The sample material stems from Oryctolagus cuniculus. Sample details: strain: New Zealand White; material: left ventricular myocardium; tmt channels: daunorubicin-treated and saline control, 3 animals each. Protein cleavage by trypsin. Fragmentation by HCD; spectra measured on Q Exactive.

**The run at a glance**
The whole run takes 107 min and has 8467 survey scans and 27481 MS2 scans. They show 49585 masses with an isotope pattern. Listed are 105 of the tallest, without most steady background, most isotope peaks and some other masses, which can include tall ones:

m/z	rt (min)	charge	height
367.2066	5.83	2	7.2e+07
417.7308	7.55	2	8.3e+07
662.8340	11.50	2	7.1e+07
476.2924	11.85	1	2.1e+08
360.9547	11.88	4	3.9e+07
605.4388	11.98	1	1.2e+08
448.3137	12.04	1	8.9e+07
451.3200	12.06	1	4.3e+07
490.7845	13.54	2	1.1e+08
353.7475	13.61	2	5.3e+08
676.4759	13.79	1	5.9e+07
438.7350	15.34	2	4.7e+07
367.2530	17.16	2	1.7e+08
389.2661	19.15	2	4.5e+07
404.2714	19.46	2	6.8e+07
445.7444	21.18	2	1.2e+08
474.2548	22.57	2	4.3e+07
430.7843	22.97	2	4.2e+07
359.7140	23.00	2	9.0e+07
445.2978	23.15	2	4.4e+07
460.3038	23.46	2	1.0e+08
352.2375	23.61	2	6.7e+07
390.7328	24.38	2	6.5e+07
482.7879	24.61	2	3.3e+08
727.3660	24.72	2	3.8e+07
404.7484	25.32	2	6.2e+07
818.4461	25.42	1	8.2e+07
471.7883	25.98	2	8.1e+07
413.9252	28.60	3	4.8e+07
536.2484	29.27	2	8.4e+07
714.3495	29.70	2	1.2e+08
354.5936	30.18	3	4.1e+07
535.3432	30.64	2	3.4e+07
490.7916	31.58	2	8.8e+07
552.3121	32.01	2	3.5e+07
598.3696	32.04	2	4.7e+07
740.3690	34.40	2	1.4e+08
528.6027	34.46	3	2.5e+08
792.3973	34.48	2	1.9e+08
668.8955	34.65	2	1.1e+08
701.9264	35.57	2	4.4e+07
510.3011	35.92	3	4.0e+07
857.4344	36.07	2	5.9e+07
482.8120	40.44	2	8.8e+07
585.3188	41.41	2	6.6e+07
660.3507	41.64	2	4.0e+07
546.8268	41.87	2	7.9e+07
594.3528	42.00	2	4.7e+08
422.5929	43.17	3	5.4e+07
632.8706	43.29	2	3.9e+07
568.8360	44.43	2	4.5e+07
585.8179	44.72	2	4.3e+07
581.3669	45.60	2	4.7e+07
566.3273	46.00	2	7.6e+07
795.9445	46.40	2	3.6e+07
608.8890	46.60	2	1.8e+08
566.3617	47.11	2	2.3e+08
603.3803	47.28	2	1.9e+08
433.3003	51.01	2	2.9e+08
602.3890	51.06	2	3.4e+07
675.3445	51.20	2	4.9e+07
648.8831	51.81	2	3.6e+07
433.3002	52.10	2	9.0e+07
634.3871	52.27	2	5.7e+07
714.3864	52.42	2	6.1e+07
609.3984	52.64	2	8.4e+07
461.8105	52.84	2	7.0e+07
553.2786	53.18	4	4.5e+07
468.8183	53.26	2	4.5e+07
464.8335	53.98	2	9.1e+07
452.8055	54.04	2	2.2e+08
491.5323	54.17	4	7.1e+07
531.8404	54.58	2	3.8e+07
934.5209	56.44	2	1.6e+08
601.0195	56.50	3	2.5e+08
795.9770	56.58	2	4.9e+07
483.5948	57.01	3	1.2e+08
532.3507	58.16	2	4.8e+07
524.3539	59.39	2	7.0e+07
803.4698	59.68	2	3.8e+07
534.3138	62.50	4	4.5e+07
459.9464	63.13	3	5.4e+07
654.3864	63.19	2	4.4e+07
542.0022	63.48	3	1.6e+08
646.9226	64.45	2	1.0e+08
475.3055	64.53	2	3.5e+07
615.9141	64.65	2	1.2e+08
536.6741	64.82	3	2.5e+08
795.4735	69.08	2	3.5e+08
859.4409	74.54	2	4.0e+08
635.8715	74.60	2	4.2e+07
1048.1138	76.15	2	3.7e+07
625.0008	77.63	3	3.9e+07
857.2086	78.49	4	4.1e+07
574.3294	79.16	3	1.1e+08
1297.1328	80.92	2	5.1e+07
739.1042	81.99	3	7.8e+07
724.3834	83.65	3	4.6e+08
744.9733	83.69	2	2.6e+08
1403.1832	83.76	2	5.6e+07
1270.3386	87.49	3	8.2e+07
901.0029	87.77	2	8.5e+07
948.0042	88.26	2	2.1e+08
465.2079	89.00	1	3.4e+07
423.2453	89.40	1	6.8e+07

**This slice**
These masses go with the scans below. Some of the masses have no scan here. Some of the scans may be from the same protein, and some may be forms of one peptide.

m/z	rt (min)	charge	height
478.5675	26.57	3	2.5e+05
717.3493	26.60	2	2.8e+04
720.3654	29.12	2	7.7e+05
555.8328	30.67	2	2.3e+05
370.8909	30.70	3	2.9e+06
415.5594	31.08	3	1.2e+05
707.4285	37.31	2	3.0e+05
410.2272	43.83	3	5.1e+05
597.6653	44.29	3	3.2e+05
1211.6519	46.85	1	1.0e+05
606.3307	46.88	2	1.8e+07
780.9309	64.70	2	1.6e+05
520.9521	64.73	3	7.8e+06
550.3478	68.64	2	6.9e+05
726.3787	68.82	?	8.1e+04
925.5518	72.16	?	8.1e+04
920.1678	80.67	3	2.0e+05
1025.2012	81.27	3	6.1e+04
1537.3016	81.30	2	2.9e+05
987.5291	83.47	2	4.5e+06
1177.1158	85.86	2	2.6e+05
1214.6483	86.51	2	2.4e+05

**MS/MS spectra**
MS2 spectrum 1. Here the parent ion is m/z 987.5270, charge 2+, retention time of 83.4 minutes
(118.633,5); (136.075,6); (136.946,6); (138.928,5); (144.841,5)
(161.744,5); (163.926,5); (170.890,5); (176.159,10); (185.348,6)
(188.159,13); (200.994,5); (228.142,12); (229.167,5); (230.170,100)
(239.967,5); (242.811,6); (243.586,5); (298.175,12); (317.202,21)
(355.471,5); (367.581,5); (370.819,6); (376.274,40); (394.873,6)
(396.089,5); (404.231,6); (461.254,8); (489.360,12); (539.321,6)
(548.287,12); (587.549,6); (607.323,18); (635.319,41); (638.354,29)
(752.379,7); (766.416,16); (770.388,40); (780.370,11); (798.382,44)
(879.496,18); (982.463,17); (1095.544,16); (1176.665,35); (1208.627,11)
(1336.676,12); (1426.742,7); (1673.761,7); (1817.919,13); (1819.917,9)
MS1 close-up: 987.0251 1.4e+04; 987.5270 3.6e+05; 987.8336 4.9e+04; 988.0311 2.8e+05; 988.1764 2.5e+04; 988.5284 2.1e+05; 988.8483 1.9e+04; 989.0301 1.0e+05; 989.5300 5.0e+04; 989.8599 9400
Interpreted peaks: imm(Y) = 136.075, cleaved tag = 230.170, int PSL = 298.175, b1 = 317.202, y1 = 376.274, b2 = 404.231, b3 = 461.254, y2 = 489.360, int PSLLQ = 539.321, b4 = 548.287, a5 = 607.323, b5 = 635.319, y3 = 638.354, y4 = 766.416, a6 = 770.388, b6-H2O = 780.370, b6 = 798.382, y5 = 879.496, b8 = 982.463, b9 = 1095.544, y8 = 1176.665, b10 = 1208.627, b11 = 1336.676, y10 = 1426.742
Call: [+229.1629]-SSGSSYPSLLQC[+45.9877]LK[+229.1629] - 0.99
Source protein: Trypsin (P00761, Sus scrofa), a common contaminant

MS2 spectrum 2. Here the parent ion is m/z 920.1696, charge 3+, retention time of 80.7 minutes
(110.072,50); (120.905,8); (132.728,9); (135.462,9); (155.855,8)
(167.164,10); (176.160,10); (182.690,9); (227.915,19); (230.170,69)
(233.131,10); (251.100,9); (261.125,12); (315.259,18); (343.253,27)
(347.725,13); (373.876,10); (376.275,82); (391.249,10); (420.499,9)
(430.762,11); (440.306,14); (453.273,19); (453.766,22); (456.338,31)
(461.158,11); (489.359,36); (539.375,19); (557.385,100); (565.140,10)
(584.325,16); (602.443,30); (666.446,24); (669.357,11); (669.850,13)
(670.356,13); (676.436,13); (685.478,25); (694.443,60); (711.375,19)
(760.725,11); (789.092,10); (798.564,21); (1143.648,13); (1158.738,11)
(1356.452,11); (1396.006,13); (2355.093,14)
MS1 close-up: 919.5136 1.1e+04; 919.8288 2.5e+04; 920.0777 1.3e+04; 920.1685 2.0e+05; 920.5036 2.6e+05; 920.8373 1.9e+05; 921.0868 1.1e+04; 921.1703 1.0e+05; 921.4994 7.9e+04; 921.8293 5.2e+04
Interpreted peaks: imm(H) = 110.072, cleaved tag = 230.170, int IM[+15.9949]-CO = 233.131, int IM[+15.9949] = 261.125, a1 = 315.259, b1 = 343.253, b4 2+ = 347.725, y1 = 376.275, b6 2+ = 453.273, b2 = 456.338, y2 = 489.359, b3-H2O = 539.375, b3 = 557.385, b8 2+ = 584.325, y3 = 602.443, a4 = 666.446, b10 2+ = 669.850, b10 2+ isotope = 670.356, b4-H2O = 676.436, y4-CH4SO = 685.478, b4 = 694.443, b11-H2O 2+ = 711.375, y5-CH4SO = 798.564
Call: [+229.1629]-IITHPNFN[+0.9840]GNTLDNDIM[+15.9949]LIK[+229.1629] - 0.85; alternatively [+229.1629]-IITHPN[+0.9840]FNGNTLDNDIM[+15.9949]LIK[+229.1629] - 0.10
Source protein: Trypsin (P00761, Sus scrofa), a common contaminant

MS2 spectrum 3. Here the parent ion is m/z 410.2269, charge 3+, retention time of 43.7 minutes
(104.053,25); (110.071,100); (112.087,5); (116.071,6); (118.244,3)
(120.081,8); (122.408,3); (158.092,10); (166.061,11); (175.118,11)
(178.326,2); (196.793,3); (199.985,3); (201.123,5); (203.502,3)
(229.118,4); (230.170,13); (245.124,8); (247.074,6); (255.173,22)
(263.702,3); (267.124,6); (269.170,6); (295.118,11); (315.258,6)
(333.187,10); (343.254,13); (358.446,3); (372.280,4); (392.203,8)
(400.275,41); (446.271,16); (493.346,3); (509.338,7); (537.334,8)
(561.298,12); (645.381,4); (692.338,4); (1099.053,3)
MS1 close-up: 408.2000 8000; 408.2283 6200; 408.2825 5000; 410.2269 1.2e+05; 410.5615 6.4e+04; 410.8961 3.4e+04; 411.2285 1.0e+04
Interpreted peaks: imm(M) = 104.053, imm(H) = 110.071, imm(R-NH3) = 112.087, y1-NH3 = 158.092, y1 = 175.118, int DL-CO = 201.123, int DL = 229.118, cleaved tag = 230.170, y2-NH3 = 245.124, int MD = 247.074, b3 2+ = 269.170, a1 = 315.258, y3 = 333.187, b1 = 343.254, a2 = 372.280, b5 2+ = 392.203, b2 = 400.275, y4 = 446.271, a3 = 509.338, b3 = 537.334, y5 = 561.298, y6 = 692.338
Call: [+229.1629]-LGHMDLASR - 0.99
Source protein: Leucyl-cystinyl aminopeptidase (LNPEP, G1SFU4)

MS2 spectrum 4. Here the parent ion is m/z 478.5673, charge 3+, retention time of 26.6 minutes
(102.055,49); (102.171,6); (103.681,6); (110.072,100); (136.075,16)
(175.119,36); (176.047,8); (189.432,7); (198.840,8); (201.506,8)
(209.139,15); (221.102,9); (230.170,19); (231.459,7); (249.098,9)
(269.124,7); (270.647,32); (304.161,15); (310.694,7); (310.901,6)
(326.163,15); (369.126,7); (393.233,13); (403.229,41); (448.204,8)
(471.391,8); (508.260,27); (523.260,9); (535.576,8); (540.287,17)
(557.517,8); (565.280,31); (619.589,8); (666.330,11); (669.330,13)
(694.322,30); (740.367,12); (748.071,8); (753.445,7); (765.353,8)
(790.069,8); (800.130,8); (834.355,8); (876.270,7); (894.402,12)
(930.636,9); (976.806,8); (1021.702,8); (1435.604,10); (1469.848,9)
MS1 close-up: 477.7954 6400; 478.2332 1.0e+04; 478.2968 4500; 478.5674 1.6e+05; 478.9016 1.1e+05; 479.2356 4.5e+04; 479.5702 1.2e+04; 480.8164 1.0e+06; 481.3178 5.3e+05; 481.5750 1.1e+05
Interpreted peaks: imm(E) = 102.055, imm(H) = 110.072, imm(Y) = 136.075, y1 = 175.119, cleaved tag = 230.170, y4 2+ = 270.647, y2 = 304.161, y5-H2O 2+ = 326.163, b1 = 393.233, y3 = 403.229, b2 = 508.260, y4-NH3 = 523.260, y4 = 540.287, b3 = 565.280, a4 = 666.330, y5 = 669.330, b4 = 694.322, y6 = 740.367, b5 = 765.353, b6 = 894.402
Call: [+229.1629]-YN[+0.9840]GEAEHVER - 0.99
Source protein: Delta(14)-sterol reductase LBR (LBR, G1SCZ4)

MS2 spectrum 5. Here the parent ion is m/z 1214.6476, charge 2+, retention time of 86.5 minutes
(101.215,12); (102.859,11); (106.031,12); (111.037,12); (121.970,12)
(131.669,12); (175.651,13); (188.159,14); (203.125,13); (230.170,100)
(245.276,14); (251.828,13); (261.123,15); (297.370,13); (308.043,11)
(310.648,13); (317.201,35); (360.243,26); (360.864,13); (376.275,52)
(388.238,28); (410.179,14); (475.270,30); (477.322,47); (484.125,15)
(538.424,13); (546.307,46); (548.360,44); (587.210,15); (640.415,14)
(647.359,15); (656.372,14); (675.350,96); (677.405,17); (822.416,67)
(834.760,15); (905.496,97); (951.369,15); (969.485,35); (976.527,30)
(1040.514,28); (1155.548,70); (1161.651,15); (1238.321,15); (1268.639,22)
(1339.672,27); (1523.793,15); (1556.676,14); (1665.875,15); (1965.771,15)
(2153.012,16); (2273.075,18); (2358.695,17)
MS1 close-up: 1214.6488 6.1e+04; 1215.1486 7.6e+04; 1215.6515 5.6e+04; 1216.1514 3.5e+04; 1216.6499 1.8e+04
Interpreted peaks: cleaved tag = 230.170, b1 = 317.201, a2 = 360.243, y1 = 376.275, b2 = 388.238, b3 = 475.270, y2 = 477.322, b4 = 546.307, y3 = 548.360, b5 = 675.350, y4 = 677.405, b6 = 822.416, y6 = 905.496, b7 = 969.485, y7 = 976.527, b8 = 1040.514, b9 = 1155.548, b10 = 1268.639, b11 = 1339.672, b13 = 1523.793
Call: [+229.1629]-SASAEFFADIALAPMEATK[+229.1629] - 0.99
Source protein: Solute carrier family 25 member 3 (SLC25A3, A0A5F9D9Z9)

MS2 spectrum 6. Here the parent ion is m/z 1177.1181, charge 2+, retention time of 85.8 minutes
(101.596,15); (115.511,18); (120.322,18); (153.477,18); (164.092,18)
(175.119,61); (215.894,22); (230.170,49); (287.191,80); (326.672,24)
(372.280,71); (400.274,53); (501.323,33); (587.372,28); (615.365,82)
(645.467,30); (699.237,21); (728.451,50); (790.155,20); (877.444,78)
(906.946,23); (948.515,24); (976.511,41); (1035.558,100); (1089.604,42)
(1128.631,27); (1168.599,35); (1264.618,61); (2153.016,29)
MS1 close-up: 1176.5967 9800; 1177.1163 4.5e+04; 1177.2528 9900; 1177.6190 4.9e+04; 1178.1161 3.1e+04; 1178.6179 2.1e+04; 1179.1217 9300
Interpreted peaks: y1 = 175.119, cleaved tag = 230.170, b1 = 287.191, a2 = 372.280, b2 = 400.274, b3 = 501.323, a4 = 587.372, b4 = 615.365, b5 = 728.451, b6 = 877.444, a7 = 948.515, b7 = 976.511, y10 = 1035.558, b8 = 1089.604, precursor-NH3 2+ = 1168.599, y13 = 1264.618
Call: [+229.1629]-GITNLC[+45.9877]VIGGDGSLTGANIFR - 0.99
Source protein: ATP-dependent 6-phosphofructokinase (PFKP, U3KNG6)

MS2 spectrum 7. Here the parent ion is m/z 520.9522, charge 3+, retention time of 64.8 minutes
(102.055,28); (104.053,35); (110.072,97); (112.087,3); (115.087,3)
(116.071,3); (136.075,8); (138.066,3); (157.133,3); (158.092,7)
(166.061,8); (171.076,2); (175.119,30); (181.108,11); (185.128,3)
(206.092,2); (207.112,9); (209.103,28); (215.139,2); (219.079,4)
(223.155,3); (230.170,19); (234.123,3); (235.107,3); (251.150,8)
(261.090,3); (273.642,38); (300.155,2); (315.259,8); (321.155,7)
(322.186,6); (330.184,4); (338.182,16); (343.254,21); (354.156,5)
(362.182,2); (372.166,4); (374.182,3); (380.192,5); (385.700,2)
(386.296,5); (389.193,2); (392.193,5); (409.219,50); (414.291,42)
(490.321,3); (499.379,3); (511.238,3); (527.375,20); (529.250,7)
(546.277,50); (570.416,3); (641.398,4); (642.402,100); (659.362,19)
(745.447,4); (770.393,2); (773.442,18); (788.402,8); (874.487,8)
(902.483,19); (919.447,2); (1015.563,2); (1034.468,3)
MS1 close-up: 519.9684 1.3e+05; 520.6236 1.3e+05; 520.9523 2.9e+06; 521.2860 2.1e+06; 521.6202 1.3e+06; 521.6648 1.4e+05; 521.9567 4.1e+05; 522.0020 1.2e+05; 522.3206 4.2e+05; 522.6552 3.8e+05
Interpreted peaks: imm(E) = 102.055, imm(M) = 104.053, imm(H) = 110.072, imm(R-NH3) = 112.087, imm(Y) = 136.075, int AL-CO = 157.133, y1-NH3 = 158.092, y1 = 175.119, int HA-CO = 181.108, int AL = 185.128, int AY-CO = 207.112, int HA = 209.103, int IH-CO = 223.155, cleaved tag = 230.170, int AY = 235.107, int IH = 251.150, int ME = 261.090, y4 2+ = 273.642, int ALD = 300.155, a1 = 315.259, y2-NH3 = 321.155, int IHA = 322.186, y5 2+ = 330.184, y2 = 338.182, b1 = 343.254, int EIH-H2O = 362.182, int HAY = 372.166, int EIH = 380.192, y6-H2O 2+ = 385.700, a2 = 386.296, y3-NH3 = 392.193, y3 = 409.219, b2 = 414.291, a3 = 499.379, b3 = 527.375, y4-NH3 = 529.250, y4 = 546.277, b4 = 642.402, y5 = 659.362, a5 = 745.447, y6-H2O = 770.393, b5 = 773.442, y6 = 788.402, a6 = 874.487, b6 = 902.483, y7 = 919.447, b7 = 1015.563, y8 = 1034.468
Call: [+229.1629]-LALDMEIHAYR - 0.99
Source protein: Prelamin-A/C (LMNA, G1SYD6)

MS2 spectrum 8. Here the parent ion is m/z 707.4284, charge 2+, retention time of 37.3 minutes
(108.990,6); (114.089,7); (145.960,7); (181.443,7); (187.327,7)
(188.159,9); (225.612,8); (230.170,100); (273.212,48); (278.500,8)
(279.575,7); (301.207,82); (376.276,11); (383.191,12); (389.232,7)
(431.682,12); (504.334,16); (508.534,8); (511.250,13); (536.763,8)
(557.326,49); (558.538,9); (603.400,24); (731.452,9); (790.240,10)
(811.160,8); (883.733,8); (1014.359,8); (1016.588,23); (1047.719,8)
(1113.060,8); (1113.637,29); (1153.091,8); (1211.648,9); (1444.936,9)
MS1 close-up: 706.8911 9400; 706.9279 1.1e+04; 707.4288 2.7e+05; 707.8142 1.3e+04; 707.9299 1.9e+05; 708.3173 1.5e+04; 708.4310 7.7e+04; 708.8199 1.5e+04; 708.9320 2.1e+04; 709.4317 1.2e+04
Interpreted peaks: cleaved tag = 230.170, a1 = 273.212, b1 = 301.207, y1 = 376.276, int PPST = 383.191, y2 = 504.334, int PPSTQ = 511.250, y8 2+ = 557.326, y3 = 603.400, y4 = 731.452, y7 = 1016.588, y8 = 1113.637
Call: [+229.1629]-APPSTQVQK[+229.1629] - 0.90
Source protein: Craniofacial development protein 1 (CFDP1, G1SRI1)

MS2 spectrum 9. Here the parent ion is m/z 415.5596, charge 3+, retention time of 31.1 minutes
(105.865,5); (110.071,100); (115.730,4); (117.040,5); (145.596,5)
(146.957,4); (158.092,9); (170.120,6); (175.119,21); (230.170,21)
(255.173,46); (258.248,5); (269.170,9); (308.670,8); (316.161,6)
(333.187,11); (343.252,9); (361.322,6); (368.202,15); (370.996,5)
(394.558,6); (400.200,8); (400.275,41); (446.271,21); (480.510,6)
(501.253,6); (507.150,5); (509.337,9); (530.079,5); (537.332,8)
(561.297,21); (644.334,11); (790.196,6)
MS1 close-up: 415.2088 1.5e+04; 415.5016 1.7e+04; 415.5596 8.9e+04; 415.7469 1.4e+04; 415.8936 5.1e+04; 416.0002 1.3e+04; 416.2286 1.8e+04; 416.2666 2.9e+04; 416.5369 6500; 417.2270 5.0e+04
Against scan 3, the neutral mass is about 16.00 Da heavier. Shared peaks include that scan's b1, b2, b3, b3 2+, y1, y3, y4 and y5. Shifted by that mass, divided by the ion's charge: scan 3's b5 2+ to 400.200.
Interpreted peaks: imm(H) = 110.071, y1-NH3 = 158.092, y1 = 175.119, cleaved tag = 230.170, b3 2+ = 269.170, y3-NH3 = 316.161, y3 = 333.187, b1 = 343.252, b5 2+ = 400.200, b2 = 400.275, y4 = 446.271, a3 = 509.337, b3 = 537.332, y5 = 561.297, y6-CH4SO = 644.334
Call: [+229.1629]-LGHM[+15.9949]DLASR - 0.99
Source protein: Leucyl-cystinyl aminopeptidase (LNPEP, G1SFU4)

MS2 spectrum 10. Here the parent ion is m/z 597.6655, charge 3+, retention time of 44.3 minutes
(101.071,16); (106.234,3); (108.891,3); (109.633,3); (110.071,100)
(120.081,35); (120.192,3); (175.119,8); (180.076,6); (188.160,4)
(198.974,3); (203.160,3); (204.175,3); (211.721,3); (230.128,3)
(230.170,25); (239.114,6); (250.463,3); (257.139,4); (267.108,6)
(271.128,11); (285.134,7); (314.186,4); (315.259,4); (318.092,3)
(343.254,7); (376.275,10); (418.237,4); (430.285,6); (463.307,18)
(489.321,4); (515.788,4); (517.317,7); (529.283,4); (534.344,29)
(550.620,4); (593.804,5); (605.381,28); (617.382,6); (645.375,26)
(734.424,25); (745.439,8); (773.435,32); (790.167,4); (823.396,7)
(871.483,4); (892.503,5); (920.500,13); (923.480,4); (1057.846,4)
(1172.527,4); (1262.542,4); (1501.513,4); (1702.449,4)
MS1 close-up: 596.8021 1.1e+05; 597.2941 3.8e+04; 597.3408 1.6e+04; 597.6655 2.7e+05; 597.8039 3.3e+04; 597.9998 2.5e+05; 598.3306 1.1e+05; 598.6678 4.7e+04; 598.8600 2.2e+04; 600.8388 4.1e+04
Interpreted peaks: imm(Q) = 101.071, imm(H) = 110.071, imm(F) = 120.081, cleaved tag = 230.170, int HE-CO = 239.114, int FH-CO = 257.139, int HE = 267.108, int FH = 285.134, a1 = 315.259, b1 = 343.254, y1 = 376.275, b2 = 430.285, y2 = 463.307, a3 = 489.321, b3 = 517.317, b7 2+ = 529.283, y3 = 534.344, b8 2+ = 593.804, y4 = 605.381, a4 = 617.382, b4 = 645.375, y5 = 734.424, a5 = 745.439, b5 = 773.435, y6 = 871.483, a6 = 892.503, b6 = 920.500
Call: [+229.1629]-LSSQQFHEAASK[+229.1629] - 0.99
Source protein: Coiled-coil-helix-coiled-coil-helix domain containing 6 (CHCHD6, A0A5F9D9P6)

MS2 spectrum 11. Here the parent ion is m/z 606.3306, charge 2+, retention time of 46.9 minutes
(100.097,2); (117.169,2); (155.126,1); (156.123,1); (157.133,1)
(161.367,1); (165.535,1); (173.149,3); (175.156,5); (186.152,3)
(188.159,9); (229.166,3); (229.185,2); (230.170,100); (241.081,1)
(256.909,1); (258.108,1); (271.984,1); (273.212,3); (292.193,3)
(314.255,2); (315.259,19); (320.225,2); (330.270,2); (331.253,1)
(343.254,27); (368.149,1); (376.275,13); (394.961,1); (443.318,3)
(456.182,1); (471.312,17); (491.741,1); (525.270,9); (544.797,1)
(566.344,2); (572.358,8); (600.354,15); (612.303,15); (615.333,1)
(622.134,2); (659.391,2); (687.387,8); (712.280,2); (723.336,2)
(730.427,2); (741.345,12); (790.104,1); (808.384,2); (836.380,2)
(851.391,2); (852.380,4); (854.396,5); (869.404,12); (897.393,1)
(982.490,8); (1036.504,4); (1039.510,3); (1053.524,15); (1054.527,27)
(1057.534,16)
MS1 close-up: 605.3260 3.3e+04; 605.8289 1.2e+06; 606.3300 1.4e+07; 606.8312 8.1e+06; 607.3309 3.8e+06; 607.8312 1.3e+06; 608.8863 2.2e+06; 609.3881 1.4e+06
Interpreted peaks: cleaved tag = 230.170, y1 = 376.275, a3 = 443.318, b3 = 471.312, y2 = 525.270, a4 = 572.358, b4 = 600.354, y3 = 612.303, a5 = 659.391, b5 = 687.387, y4-H2O = 723.336, y4 = 741.345, a6 = 808.384, b6 = 836.380
Call: [+229.1629]-VAAESC[+45.9877]K[+229.1629] - 0.80
Source protein: Protein fem-1 homolog B (FEM1B, G1TT35), if the peptide is right

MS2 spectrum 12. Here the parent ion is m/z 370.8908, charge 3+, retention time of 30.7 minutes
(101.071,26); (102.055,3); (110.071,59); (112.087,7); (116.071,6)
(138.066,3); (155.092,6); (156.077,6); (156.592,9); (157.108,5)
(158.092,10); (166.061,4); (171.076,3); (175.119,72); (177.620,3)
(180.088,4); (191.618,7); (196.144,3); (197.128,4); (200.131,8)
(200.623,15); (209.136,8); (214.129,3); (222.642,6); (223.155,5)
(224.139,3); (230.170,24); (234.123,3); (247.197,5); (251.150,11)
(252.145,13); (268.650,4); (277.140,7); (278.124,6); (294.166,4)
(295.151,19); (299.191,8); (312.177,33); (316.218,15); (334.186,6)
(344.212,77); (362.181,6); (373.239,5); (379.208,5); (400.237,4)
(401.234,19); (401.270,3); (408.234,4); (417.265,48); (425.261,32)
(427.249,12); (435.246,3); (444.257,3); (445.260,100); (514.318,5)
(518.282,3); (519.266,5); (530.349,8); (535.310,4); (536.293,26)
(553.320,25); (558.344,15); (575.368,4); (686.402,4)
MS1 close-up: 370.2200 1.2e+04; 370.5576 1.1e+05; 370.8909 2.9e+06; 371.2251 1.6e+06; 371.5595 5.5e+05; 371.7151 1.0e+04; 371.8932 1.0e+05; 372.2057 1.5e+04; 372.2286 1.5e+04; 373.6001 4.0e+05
Interpreted peaks: imm(Q) = 101.071, imm(H) = 110.071, imm(R-NH3) = 112.087, y2 2+ = 156.592, y1-H2O = 157.108, y1-NH3 = 158.092, y1 = 175.119, int LH-CO = 223.155, cleaved tag = 230.170, int LH = 251.150, y4-NH3 2+ = 268.650, y2-H2O = 294.166, y2-NH3 = 295.151, y2 = 312.177, a1 = 316.218, b1 = 344.212, int QLH = 379.208, y3-NH3 = 408.234, a2 = 417.265, y3 = 425.261, b2-H2O = 427.249, b2 = 445.260, a3 = 530.349, y4-H2O = 535.310, y4-NH3 = 536.293, y4 = 553.320, b3 = 558.344, b4 = 686.402
Call: [+229.1629]-NTLQLHR - 0.99
Source protein: Large ribosomal subunit protein eL15 (RPL15, G1T0C1)

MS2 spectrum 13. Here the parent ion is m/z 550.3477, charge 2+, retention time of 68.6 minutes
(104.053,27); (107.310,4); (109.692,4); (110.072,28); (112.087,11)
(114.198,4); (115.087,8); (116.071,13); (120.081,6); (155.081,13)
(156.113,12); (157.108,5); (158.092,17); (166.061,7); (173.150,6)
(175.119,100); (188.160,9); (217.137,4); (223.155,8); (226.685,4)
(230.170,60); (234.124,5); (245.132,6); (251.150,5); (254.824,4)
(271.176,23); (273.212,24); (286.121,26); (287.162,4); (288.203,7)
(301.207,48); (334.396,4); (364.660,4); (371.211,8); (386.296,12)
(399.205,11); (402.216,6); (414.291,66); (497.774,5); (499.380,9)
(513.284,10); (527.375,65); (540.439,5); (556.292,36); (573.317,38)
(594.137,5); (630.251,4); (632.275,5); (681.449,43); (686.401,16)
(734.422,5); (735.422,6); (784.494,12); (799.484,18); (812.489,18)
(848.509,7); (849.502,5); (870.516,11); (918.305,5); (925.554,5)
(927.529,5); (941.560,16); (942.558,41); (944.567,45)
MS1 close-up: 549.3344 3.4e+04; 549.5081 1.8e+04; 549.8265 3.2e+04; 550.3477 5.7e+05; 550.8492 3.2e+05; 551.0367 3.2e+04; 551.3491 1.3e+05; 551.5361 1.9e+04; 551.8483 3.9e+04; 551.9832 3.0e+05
Interpreted peaks: imm(M) = 104.053, imm(R-NH3) = 112.087, int PG = 155.081, y1-H2O = 157.108, y1-NH3 = 158.092, y1 = 175.119, int ML-CO = 217.137, cleaved tag = 230.170, int ML = 245.132, y2-NH3 = 271.176, a1 = 273.212, int PGM = 286.121, y5 2+ = 287.162, y2 = 288.203, b1 = 301.207, a2 = 386.296, int LPGM = 399.205, y3-NH3 = 402.216, b2 = 414.291, a3 = 499.380, b3 = 527.375, y5-NH3 = 556.292, y5 = 573.317, b5 = 681.449, y6 = 686.401, a6 = 784.494, y7 = 799.484, b6 = 812.489
Call: [+229.1629]-ALLPGMLR - 0.99
Source protein: Dehydrogenase/reductase SDR family member 7B (DHRS7B, G1T6M2)

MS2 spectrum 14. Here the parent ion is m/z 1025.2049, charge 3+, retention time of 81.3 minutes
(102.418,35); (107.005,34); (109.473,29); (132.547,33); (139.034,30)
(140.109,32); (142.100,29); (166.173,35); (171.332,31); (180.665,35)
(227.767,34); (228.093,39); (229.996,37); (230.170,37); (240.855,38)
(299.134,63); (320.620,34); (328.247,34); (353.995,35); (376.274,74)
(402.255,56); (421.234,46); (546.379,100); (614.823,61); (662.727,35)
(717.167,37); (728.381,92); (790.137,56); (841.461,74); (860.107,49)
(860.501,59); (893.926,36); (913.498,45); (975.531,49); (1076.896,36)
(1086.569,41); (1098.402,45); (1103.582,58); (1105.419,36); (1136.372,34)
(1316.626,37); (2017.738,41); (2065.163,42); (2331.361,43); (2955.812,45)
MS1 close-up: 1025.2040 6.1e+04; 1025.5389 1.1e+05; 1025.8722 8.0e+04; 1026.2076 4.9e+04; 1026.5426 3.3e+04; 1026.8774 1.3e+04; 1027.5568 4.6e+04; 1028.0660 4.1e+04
Interpreted peaks: cleaved tag = 230.170, y1 = 376.274, b2 = 402.255, y3 = 546.379, b4 = 728.381, b5 = 841.461, y6 = 860.501, y7 = 975.531, y8-NH3 = 1086.569, y8 = 1103.582
Call: [+229.1629]-TAYYLASQTMVDNLGLQDGQEGIK[+229.1629] - 0.90
Source protein: Enoyl-CoA hydratase domain-containing protein 3, mitochondrial (ECHDC3, U3KPM4)

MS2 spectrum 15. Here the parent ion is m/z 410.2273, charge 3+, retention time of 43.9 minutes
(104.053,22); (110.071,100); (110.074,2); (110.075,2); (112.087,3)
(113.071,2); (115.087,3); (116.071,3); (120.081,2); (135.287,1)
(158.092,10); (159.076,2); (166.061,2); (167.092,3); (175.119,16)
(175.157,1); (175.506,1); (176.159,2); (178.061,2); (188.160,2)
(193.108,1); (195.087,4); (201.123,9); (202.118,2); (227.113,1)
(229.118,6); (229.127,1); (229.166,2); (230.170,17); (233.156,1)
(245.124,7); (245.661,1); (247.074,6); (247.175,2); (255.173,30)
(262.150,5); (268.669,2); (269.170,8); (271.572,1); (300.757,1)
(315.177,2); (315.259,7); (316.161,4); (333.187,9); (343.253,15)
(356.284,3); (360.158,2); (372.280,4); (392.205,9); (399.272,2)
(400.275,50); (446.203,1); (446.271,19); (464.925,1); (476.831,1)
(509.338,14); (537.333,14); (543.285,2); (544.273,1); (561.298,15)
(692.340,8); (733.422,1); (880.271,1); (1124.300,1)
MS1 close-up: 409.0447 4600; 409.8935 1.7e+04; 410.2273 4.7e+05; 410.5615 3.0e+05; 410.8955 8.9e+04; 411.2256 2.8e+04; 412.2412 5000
Same precursor as scan 3 and at about the same time. Recurring here: that scan's b3, b3 2+, b5 2+, y1, y3, y4, y5 and y6.
Interpreted peaks: imm(M) = 104.053, imm(H) = 110.071, imm(R-NH3) = 112.087, y1-NH3 = 158.092, int AS = 159.076, int GH-CO = 167.092, y1 = 175.119, int GH = 195.087, int DL-CO = 201.123, int DL = 229.118, cleaved tag = 230.170, y2-NH3 = 245.124, int MD = 247.074, y2 = 262.150, b3 2+ = 269.170, y3-H2O = 315.177, a1 = 315.259, y3-NH3 = 316.161, y3 = 333.187, b1 = 343.253, int MDL = 360.158, a2 = 372.280, b5 2+ = 392.205, b2 = 400.275, y4 = 446.271, a3 = 509.338, b3 = 537.333, y5-H2O = 543.285, y5-NH3 = 544.273, y5 = 561.298, y6 = 692.340
Call: [+229.1629]-LGHMDLASR - 0.99
Source protein: Leucyl-cystinyl aminopeptidase (LNPEP, G1SFU4)

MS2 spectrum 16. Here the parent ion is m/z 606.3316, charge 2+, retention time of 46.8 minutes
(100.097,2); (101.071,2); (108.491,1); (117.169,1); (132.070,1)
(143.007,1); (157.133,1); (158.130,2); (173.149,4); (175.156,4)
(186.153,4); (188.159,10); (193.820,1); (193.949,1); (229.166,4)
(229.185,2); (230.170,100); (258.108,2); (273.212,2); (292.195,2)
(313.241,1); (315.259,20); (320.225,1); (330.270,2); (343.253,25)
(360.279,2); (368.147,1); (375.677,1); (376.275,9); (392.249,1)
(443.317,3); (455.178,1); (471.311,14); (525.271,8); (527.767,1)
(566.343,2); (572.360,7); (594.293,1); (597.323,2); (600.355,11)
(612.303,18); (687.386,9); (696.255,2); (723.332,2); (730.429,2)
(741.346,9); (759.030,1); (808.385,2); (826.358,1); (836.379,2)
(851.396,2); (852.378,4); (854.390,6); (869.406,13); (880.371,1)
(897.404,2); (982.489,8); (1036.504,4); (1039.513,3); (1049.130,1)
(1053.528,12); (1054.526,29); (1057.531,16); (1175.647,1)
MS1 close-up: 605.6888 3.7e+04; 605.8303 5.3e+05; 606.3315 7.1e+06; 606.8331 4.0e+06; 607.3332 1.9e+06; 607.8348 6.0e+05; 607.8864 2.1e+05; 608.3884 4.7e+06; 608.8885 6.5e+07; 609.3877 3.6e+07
Interpreted peaks: cleaved tag = 230.170, y1 = 376.275, a3 = 443.317, b3 = 471.311, y2 = 525.271, a4 = 572.360, y3-H2O = 594.293, precursor-H2O 2+ = 597.323, b4 = 600.355, y3 = 612.303, b5 = 687.386, y4-H2O = 723.332, y4 = 741.346, a6 = 808.385, b6 = 836.379
Call: [+229.1629]-VAAESC[+45.9877]K[+229.1629] - 0.85
Source protein: Protein fem-1 homolog B (FEM1B, G1TT35)

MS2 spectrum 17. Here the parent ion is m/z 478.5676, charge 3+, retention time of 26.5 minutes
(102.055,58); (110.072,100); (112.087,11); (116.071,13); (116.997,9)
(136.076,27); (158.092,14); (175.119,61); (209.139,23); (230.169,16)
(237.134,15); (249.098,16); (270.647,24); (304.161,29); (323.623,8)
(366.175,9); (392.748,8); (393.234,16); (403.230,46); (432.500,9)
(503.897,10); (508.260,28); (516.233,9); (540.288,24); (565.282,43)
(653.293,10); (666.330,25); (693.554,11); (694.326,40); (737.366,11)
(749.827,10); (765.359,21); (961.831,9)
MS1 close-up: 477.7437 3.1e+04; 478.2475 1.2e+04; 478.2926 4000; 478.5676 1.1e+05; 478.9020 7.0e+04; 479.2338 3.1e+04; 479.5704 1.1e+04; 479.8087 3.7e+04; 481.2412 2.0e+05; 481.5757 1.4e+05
The same precursor as scan 4 and at about the same time. Recurring here: scan 4's b3, b4, b5, y1, y2, y3, y4 and y4 2+.
Interpreted peaks: imm(E) = 102.055, imm(H) = 110.072, imm(R-NH3) = 112.087, imm(Y) = 136.076, y1-NH3 = 158.092, y1 = 175.119, int HV-CO = 209.139, cleaved tag = 230.169, int HV = 237.134, y4 2+ = 270.647, y2 = 304.161, int EHV = 366.175, b1 = 393.234, y3 = 403.230, b2 = 508.260, b7 2+ = 516.233, y4 = 540.288, b3 = 565.282, a4 = 666.330, b4 = 694.326, a5 = 737.366, b5 = 765.359
Call: [+229.1629]-YN[+0.9840]GEAEHVER - 0.99
Source protein: Delta(14)-sterol reductase LBR (LBR, G1SCZ4)

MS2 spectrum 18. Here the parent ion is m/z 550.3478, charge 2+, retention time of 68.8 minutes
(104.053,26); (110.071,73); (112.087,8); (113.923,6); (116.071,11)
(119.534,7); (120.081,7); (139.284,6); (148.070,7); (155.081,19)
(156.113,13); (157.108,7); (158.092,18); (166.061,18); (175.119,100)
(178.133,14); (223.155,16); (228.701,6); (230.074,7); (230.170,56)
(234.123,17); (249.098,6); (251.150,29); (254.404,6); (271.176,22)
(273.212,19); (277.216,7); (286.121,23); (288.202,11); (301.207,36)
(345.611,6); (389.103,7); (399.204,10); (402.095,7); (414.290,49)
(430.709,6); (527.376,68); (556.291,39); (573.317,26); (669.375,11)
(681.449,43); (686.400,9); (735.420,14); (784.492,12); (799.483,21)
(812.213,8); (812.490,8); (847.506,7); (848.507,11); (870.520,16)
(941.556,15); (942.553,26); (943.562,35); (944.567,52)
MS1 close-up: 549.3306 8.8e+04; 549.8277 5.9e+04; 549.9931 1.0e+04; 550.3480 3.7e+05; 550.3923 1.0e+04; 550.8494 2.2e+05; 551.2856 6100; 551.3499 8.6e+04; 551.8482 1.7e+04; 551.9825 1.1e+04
The same precursor as scan 13 and at about the same time. Recurring here: scan 13's b3, b5, b6, y1, y2, y5, y6 and y7.
Interpreted peaks: imm(M) = 104.053, imm(R-NH3) = 112.087, int PG = 155.081, y1-H2O = 157.108, y1-NH3 = 158.092, y1 = 175.119, cleaved tag = 230.170, y2-NH3 = 271.176, a1 = 273.212, int PGM = 286.121, y2 = 288.202, b1 = 301.207, int LPGM = 399.204, b2 = 414.290, b3 = 527.376, y5-NH3 = 556.291, y5 = 573.317, y6-NH3 = 669.375, b5 = 681.449, y6 = 686.400, a6 = 784.492, y7 = 799.483, b6 = 812.490
Call: [+229.1629]-ALLPGMLR - 0.99
Source protein: Dehydrogenase/reductase SDR family member 7B (DHRS7B, G1T6M2)

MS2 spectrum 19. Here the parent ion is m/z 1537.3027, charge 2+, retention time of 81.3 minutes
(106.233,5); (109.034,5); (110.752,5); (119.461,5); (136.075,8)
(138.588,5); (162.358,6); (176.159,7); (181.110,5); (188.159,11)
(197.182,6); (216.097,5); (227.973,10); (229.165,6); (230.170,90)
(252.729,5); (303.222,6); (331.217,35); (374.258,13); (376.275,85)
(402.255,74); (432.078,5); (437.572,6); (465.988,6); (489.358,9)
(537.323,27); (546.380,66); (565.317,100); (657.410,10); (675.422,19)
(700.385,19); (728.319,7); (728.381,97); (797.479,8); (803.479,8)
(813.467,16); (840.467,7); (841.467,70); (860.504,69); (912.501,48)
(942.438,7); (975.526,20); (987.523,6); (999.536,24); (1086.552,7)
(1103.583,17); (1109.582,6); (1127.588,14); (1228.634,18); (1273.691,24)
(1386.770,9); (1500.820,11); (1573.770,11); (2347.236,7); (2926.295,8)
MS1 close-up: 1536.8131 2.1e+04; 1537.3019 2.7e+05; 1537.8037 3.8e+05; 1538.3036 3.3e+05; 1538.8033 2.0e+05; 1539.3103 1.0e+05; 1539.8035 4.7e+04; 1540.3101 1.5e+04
Same neutral mass as scan 14, in a different charge state and at about the same time. Recurring here: that scan's b2, b4, b5, y1, y3, y6, y7 and y8.
Interpreted peaks: imm(Y) = 136.075, int SQ = 216.097, cleaved tag = 230.170, a1 = 303.222, b1 = 331.217, a2 = 374.258, y1 = 376.275, b2 = 402.255, y2 = 489.358, a3 = 537.323, y3 = 546.380, b3 = 565.317, y4-H2O = 657.410, y4 = 675.422, a4 = 700.385, b4 = 728.381, y5 = 803.479, a5 = 813.467, b5 = 841.467, y6 = 860.504, b6 = 912.501, y7 = 975.526, b7 = 999.536, y8-NH3 = 1086.552, y8 = 1103.583, b8-H2O = 1109.582, b8 = 1127.588, b9 = 1228.634, y10 = 1273.691, y11 = 1386.770, y12 = 1500.820, b12 = 1573.770
Call: [+229.1629]-TAYYLASQTMVDNLGLQDGQEGIK[+229.1629] - 0.99
Source protein: Enoyl-CoA hydratase domain-containing protein 3, mitochondrial (ECHDC3, U3KPM4)

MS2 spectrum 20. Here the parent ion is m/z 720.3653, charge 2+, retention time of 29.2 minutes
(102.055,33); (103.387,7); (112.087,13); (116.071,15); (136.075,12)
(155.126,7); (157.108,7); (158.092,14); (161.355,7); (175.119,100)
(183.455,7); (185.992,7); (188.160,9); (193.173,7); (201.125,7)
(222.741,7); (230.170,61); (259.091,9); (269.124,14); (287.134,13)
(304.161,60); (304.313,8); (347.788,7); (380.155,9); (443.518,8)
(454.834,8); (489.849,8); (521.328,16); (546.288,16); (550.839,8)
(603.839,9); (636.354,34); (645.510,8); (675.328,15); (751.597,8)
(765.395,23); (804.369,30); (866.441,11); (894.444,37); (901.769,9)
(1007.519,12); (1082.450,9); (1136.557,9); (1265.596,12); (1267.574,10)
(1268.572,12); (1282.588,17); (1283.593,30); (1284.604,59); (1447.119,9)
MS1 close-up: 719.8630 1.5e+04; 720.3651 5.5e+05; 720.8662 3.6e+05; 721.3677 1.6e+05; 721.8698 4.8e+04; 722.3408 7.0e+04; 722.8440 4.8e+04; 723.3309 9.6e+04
Interpreted peaks: imm(E) = 102.055, imm(R-NH3) = 112.087, imm(Y) = 136.075, y1-H2O = 157.108, y1-NH3 = 158.092, y1 = 175.119, cleaved tag = 230.170, int EE = 259.091, y2-NH3 = 287.134, y2 = 304.161, b2 = 521.328, y4 = 546.288, b3 = 636.354, y5 = 675.328, b4 = 765.395, y6 = 804.369, a5 = 866.441, b5 = 894.444, b6 = 1007.519, y8 = 1082.450, b7 = 1136.557, b8 = 1265.596
Call: [+229.1629]-KYDEELEER - 0.60; alternatively K[+229.1629]YDEELEER - 0.35
Source protein: Transgelin (LOC100009332, G1T2C4)

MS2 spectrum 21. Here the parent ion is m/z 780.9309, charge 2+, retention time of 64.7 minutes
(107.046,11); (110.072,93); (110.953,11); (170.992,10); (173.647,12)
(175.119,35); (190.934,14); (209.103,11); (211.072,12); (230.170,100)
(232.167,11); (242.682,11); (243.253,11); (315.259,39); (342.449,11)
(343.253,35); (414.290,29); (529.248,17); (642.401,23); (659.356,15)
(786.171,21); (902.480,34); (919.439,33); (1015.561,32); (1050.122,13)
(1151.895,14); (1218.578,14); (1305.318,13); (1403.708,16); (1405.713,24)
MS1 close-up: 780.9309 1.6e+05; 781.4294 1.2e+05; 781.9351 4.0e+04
Same neutral mass as scan 7, in a different charge state and at about the same time. The peaks in common include that scan's b1, b2, b4, b6, b7, y1, y5 and y7.
Interpreted peaks: imm(H) = 110.072, y1 = 175.119, int HA = 209.103, cleaved tag = 230.170, a1 = 315.259, b1 = 343.253, b2 = 414.290, y4-NH3 = 529.248, b4 = 642.401, y5 = 659.356, b6 = 902.480, y7 = 919.439, b7 = 1015.561, y10 = 1218.578
Call: [+229.1629]-LALDMEIHAYR - 0.90
Source protein: Prelamin-A/C (LMNA, G1SYD6)

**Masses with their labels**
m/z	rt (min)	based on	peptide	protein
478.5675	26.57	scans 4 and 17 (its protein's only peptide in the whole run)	[+229.1629]-YN[+0.9840]GEAEHVER	LBR (rests on one peptide)
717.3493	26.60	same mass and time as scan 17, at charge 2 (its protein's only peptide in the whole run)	[+229.1629]-YN[+0.9840]GEAEHVER	LBR (rests on one peptide)
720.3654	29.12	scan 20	[+229.1629]-KYDEELEER (site uncertain)	Transgelin (G1T2C4)
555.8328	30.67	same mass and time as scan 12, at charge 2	[+229.1629]-NTLQLHR	RPL15
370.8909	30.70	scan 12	[+229.1629]-NTLQLHR	RPL15
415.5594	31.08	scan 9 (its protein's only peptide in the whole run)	[+229.1629]-LGHM[+15.9949]DLASR	LNPEP (rests on one peptide)
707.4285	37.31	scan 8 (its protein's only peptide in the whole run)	[+229.1629]-APPSTQVQK[+229.1629]	CFDP1 (rests on one peptide)
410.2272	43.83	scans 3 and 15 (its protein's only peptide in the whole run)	[+229.1629]-LGHMDLASR	LNPEP (rests on one peptide)
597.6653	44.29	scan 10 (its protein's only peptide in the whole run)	[+229.1629]-LSSQQFHEAASK[+229.1629]	CHCHD6 (rests on one peptide)
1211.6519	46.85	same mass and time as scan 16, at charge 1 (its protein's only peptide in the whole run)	[+229.1629]-VAAESC[+45.9877]K[+229.1629]	FEM1B (rests on one peptide)
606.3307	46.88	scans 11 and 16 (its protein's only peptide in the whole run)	[+229.1629]-VAAESC[+45.9877]K[+229.1629]	FEM1B (rests on one peptide)
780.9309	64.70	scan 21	[+229.1629]-LALDMEIHAYR	LMNA
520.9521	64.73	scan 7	[+229.1629]-LALDMEIHAYR	LMNA
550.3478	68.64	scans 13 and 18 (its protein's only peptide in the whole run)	[+229.1629]-ALLPGMLR	DHRS7B (rests on one peptide)
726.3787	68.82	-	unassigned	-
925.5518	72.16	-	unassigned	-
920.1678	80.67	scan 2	[+229.1629]-IITHPNFN[+0.9840]GNTLDNDIM[+15.9949]LIK[+229.1629] (site uncertain)	Trypsin (P00761) of Sus scrofa, a contaminant
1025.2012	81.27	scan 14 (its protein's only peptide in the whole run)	[+229.1629]-TAYYLASQTMVDNLGLQDGQEGIK[+229.1629]	ECHDC3 (rests on one peptide)
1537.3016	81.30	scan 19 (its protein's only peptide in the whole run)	[+229.1629]-TAYYLASQTMVDNLGLQDGQEGIK[+229.1629]	ECHDC3 (rests on one peptide)
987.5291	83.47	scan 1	[+229.1629]-SSGSSYPSLLQC[+45.9877]LK[+229.1629]	Trypsin (P00761) of Sus scrofa, a contaminant
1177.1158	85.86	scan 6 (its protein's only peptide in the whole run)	[+229.1629]-GITNLC[+45.9877]VIGGDGSLTGANIFR	PFKP (rests on one peptide)
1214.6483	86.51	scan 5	[+229.1629]-SASAEFFADIALAPMEATK[+229.1629]	SLC25A3

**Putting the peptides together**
- Scans 1 and 2: 2 peptides of Trypsin (P00761, Sus scrofa), a common contaminant. These scans cover residues 78-97 and 134-147 of its 231 residues.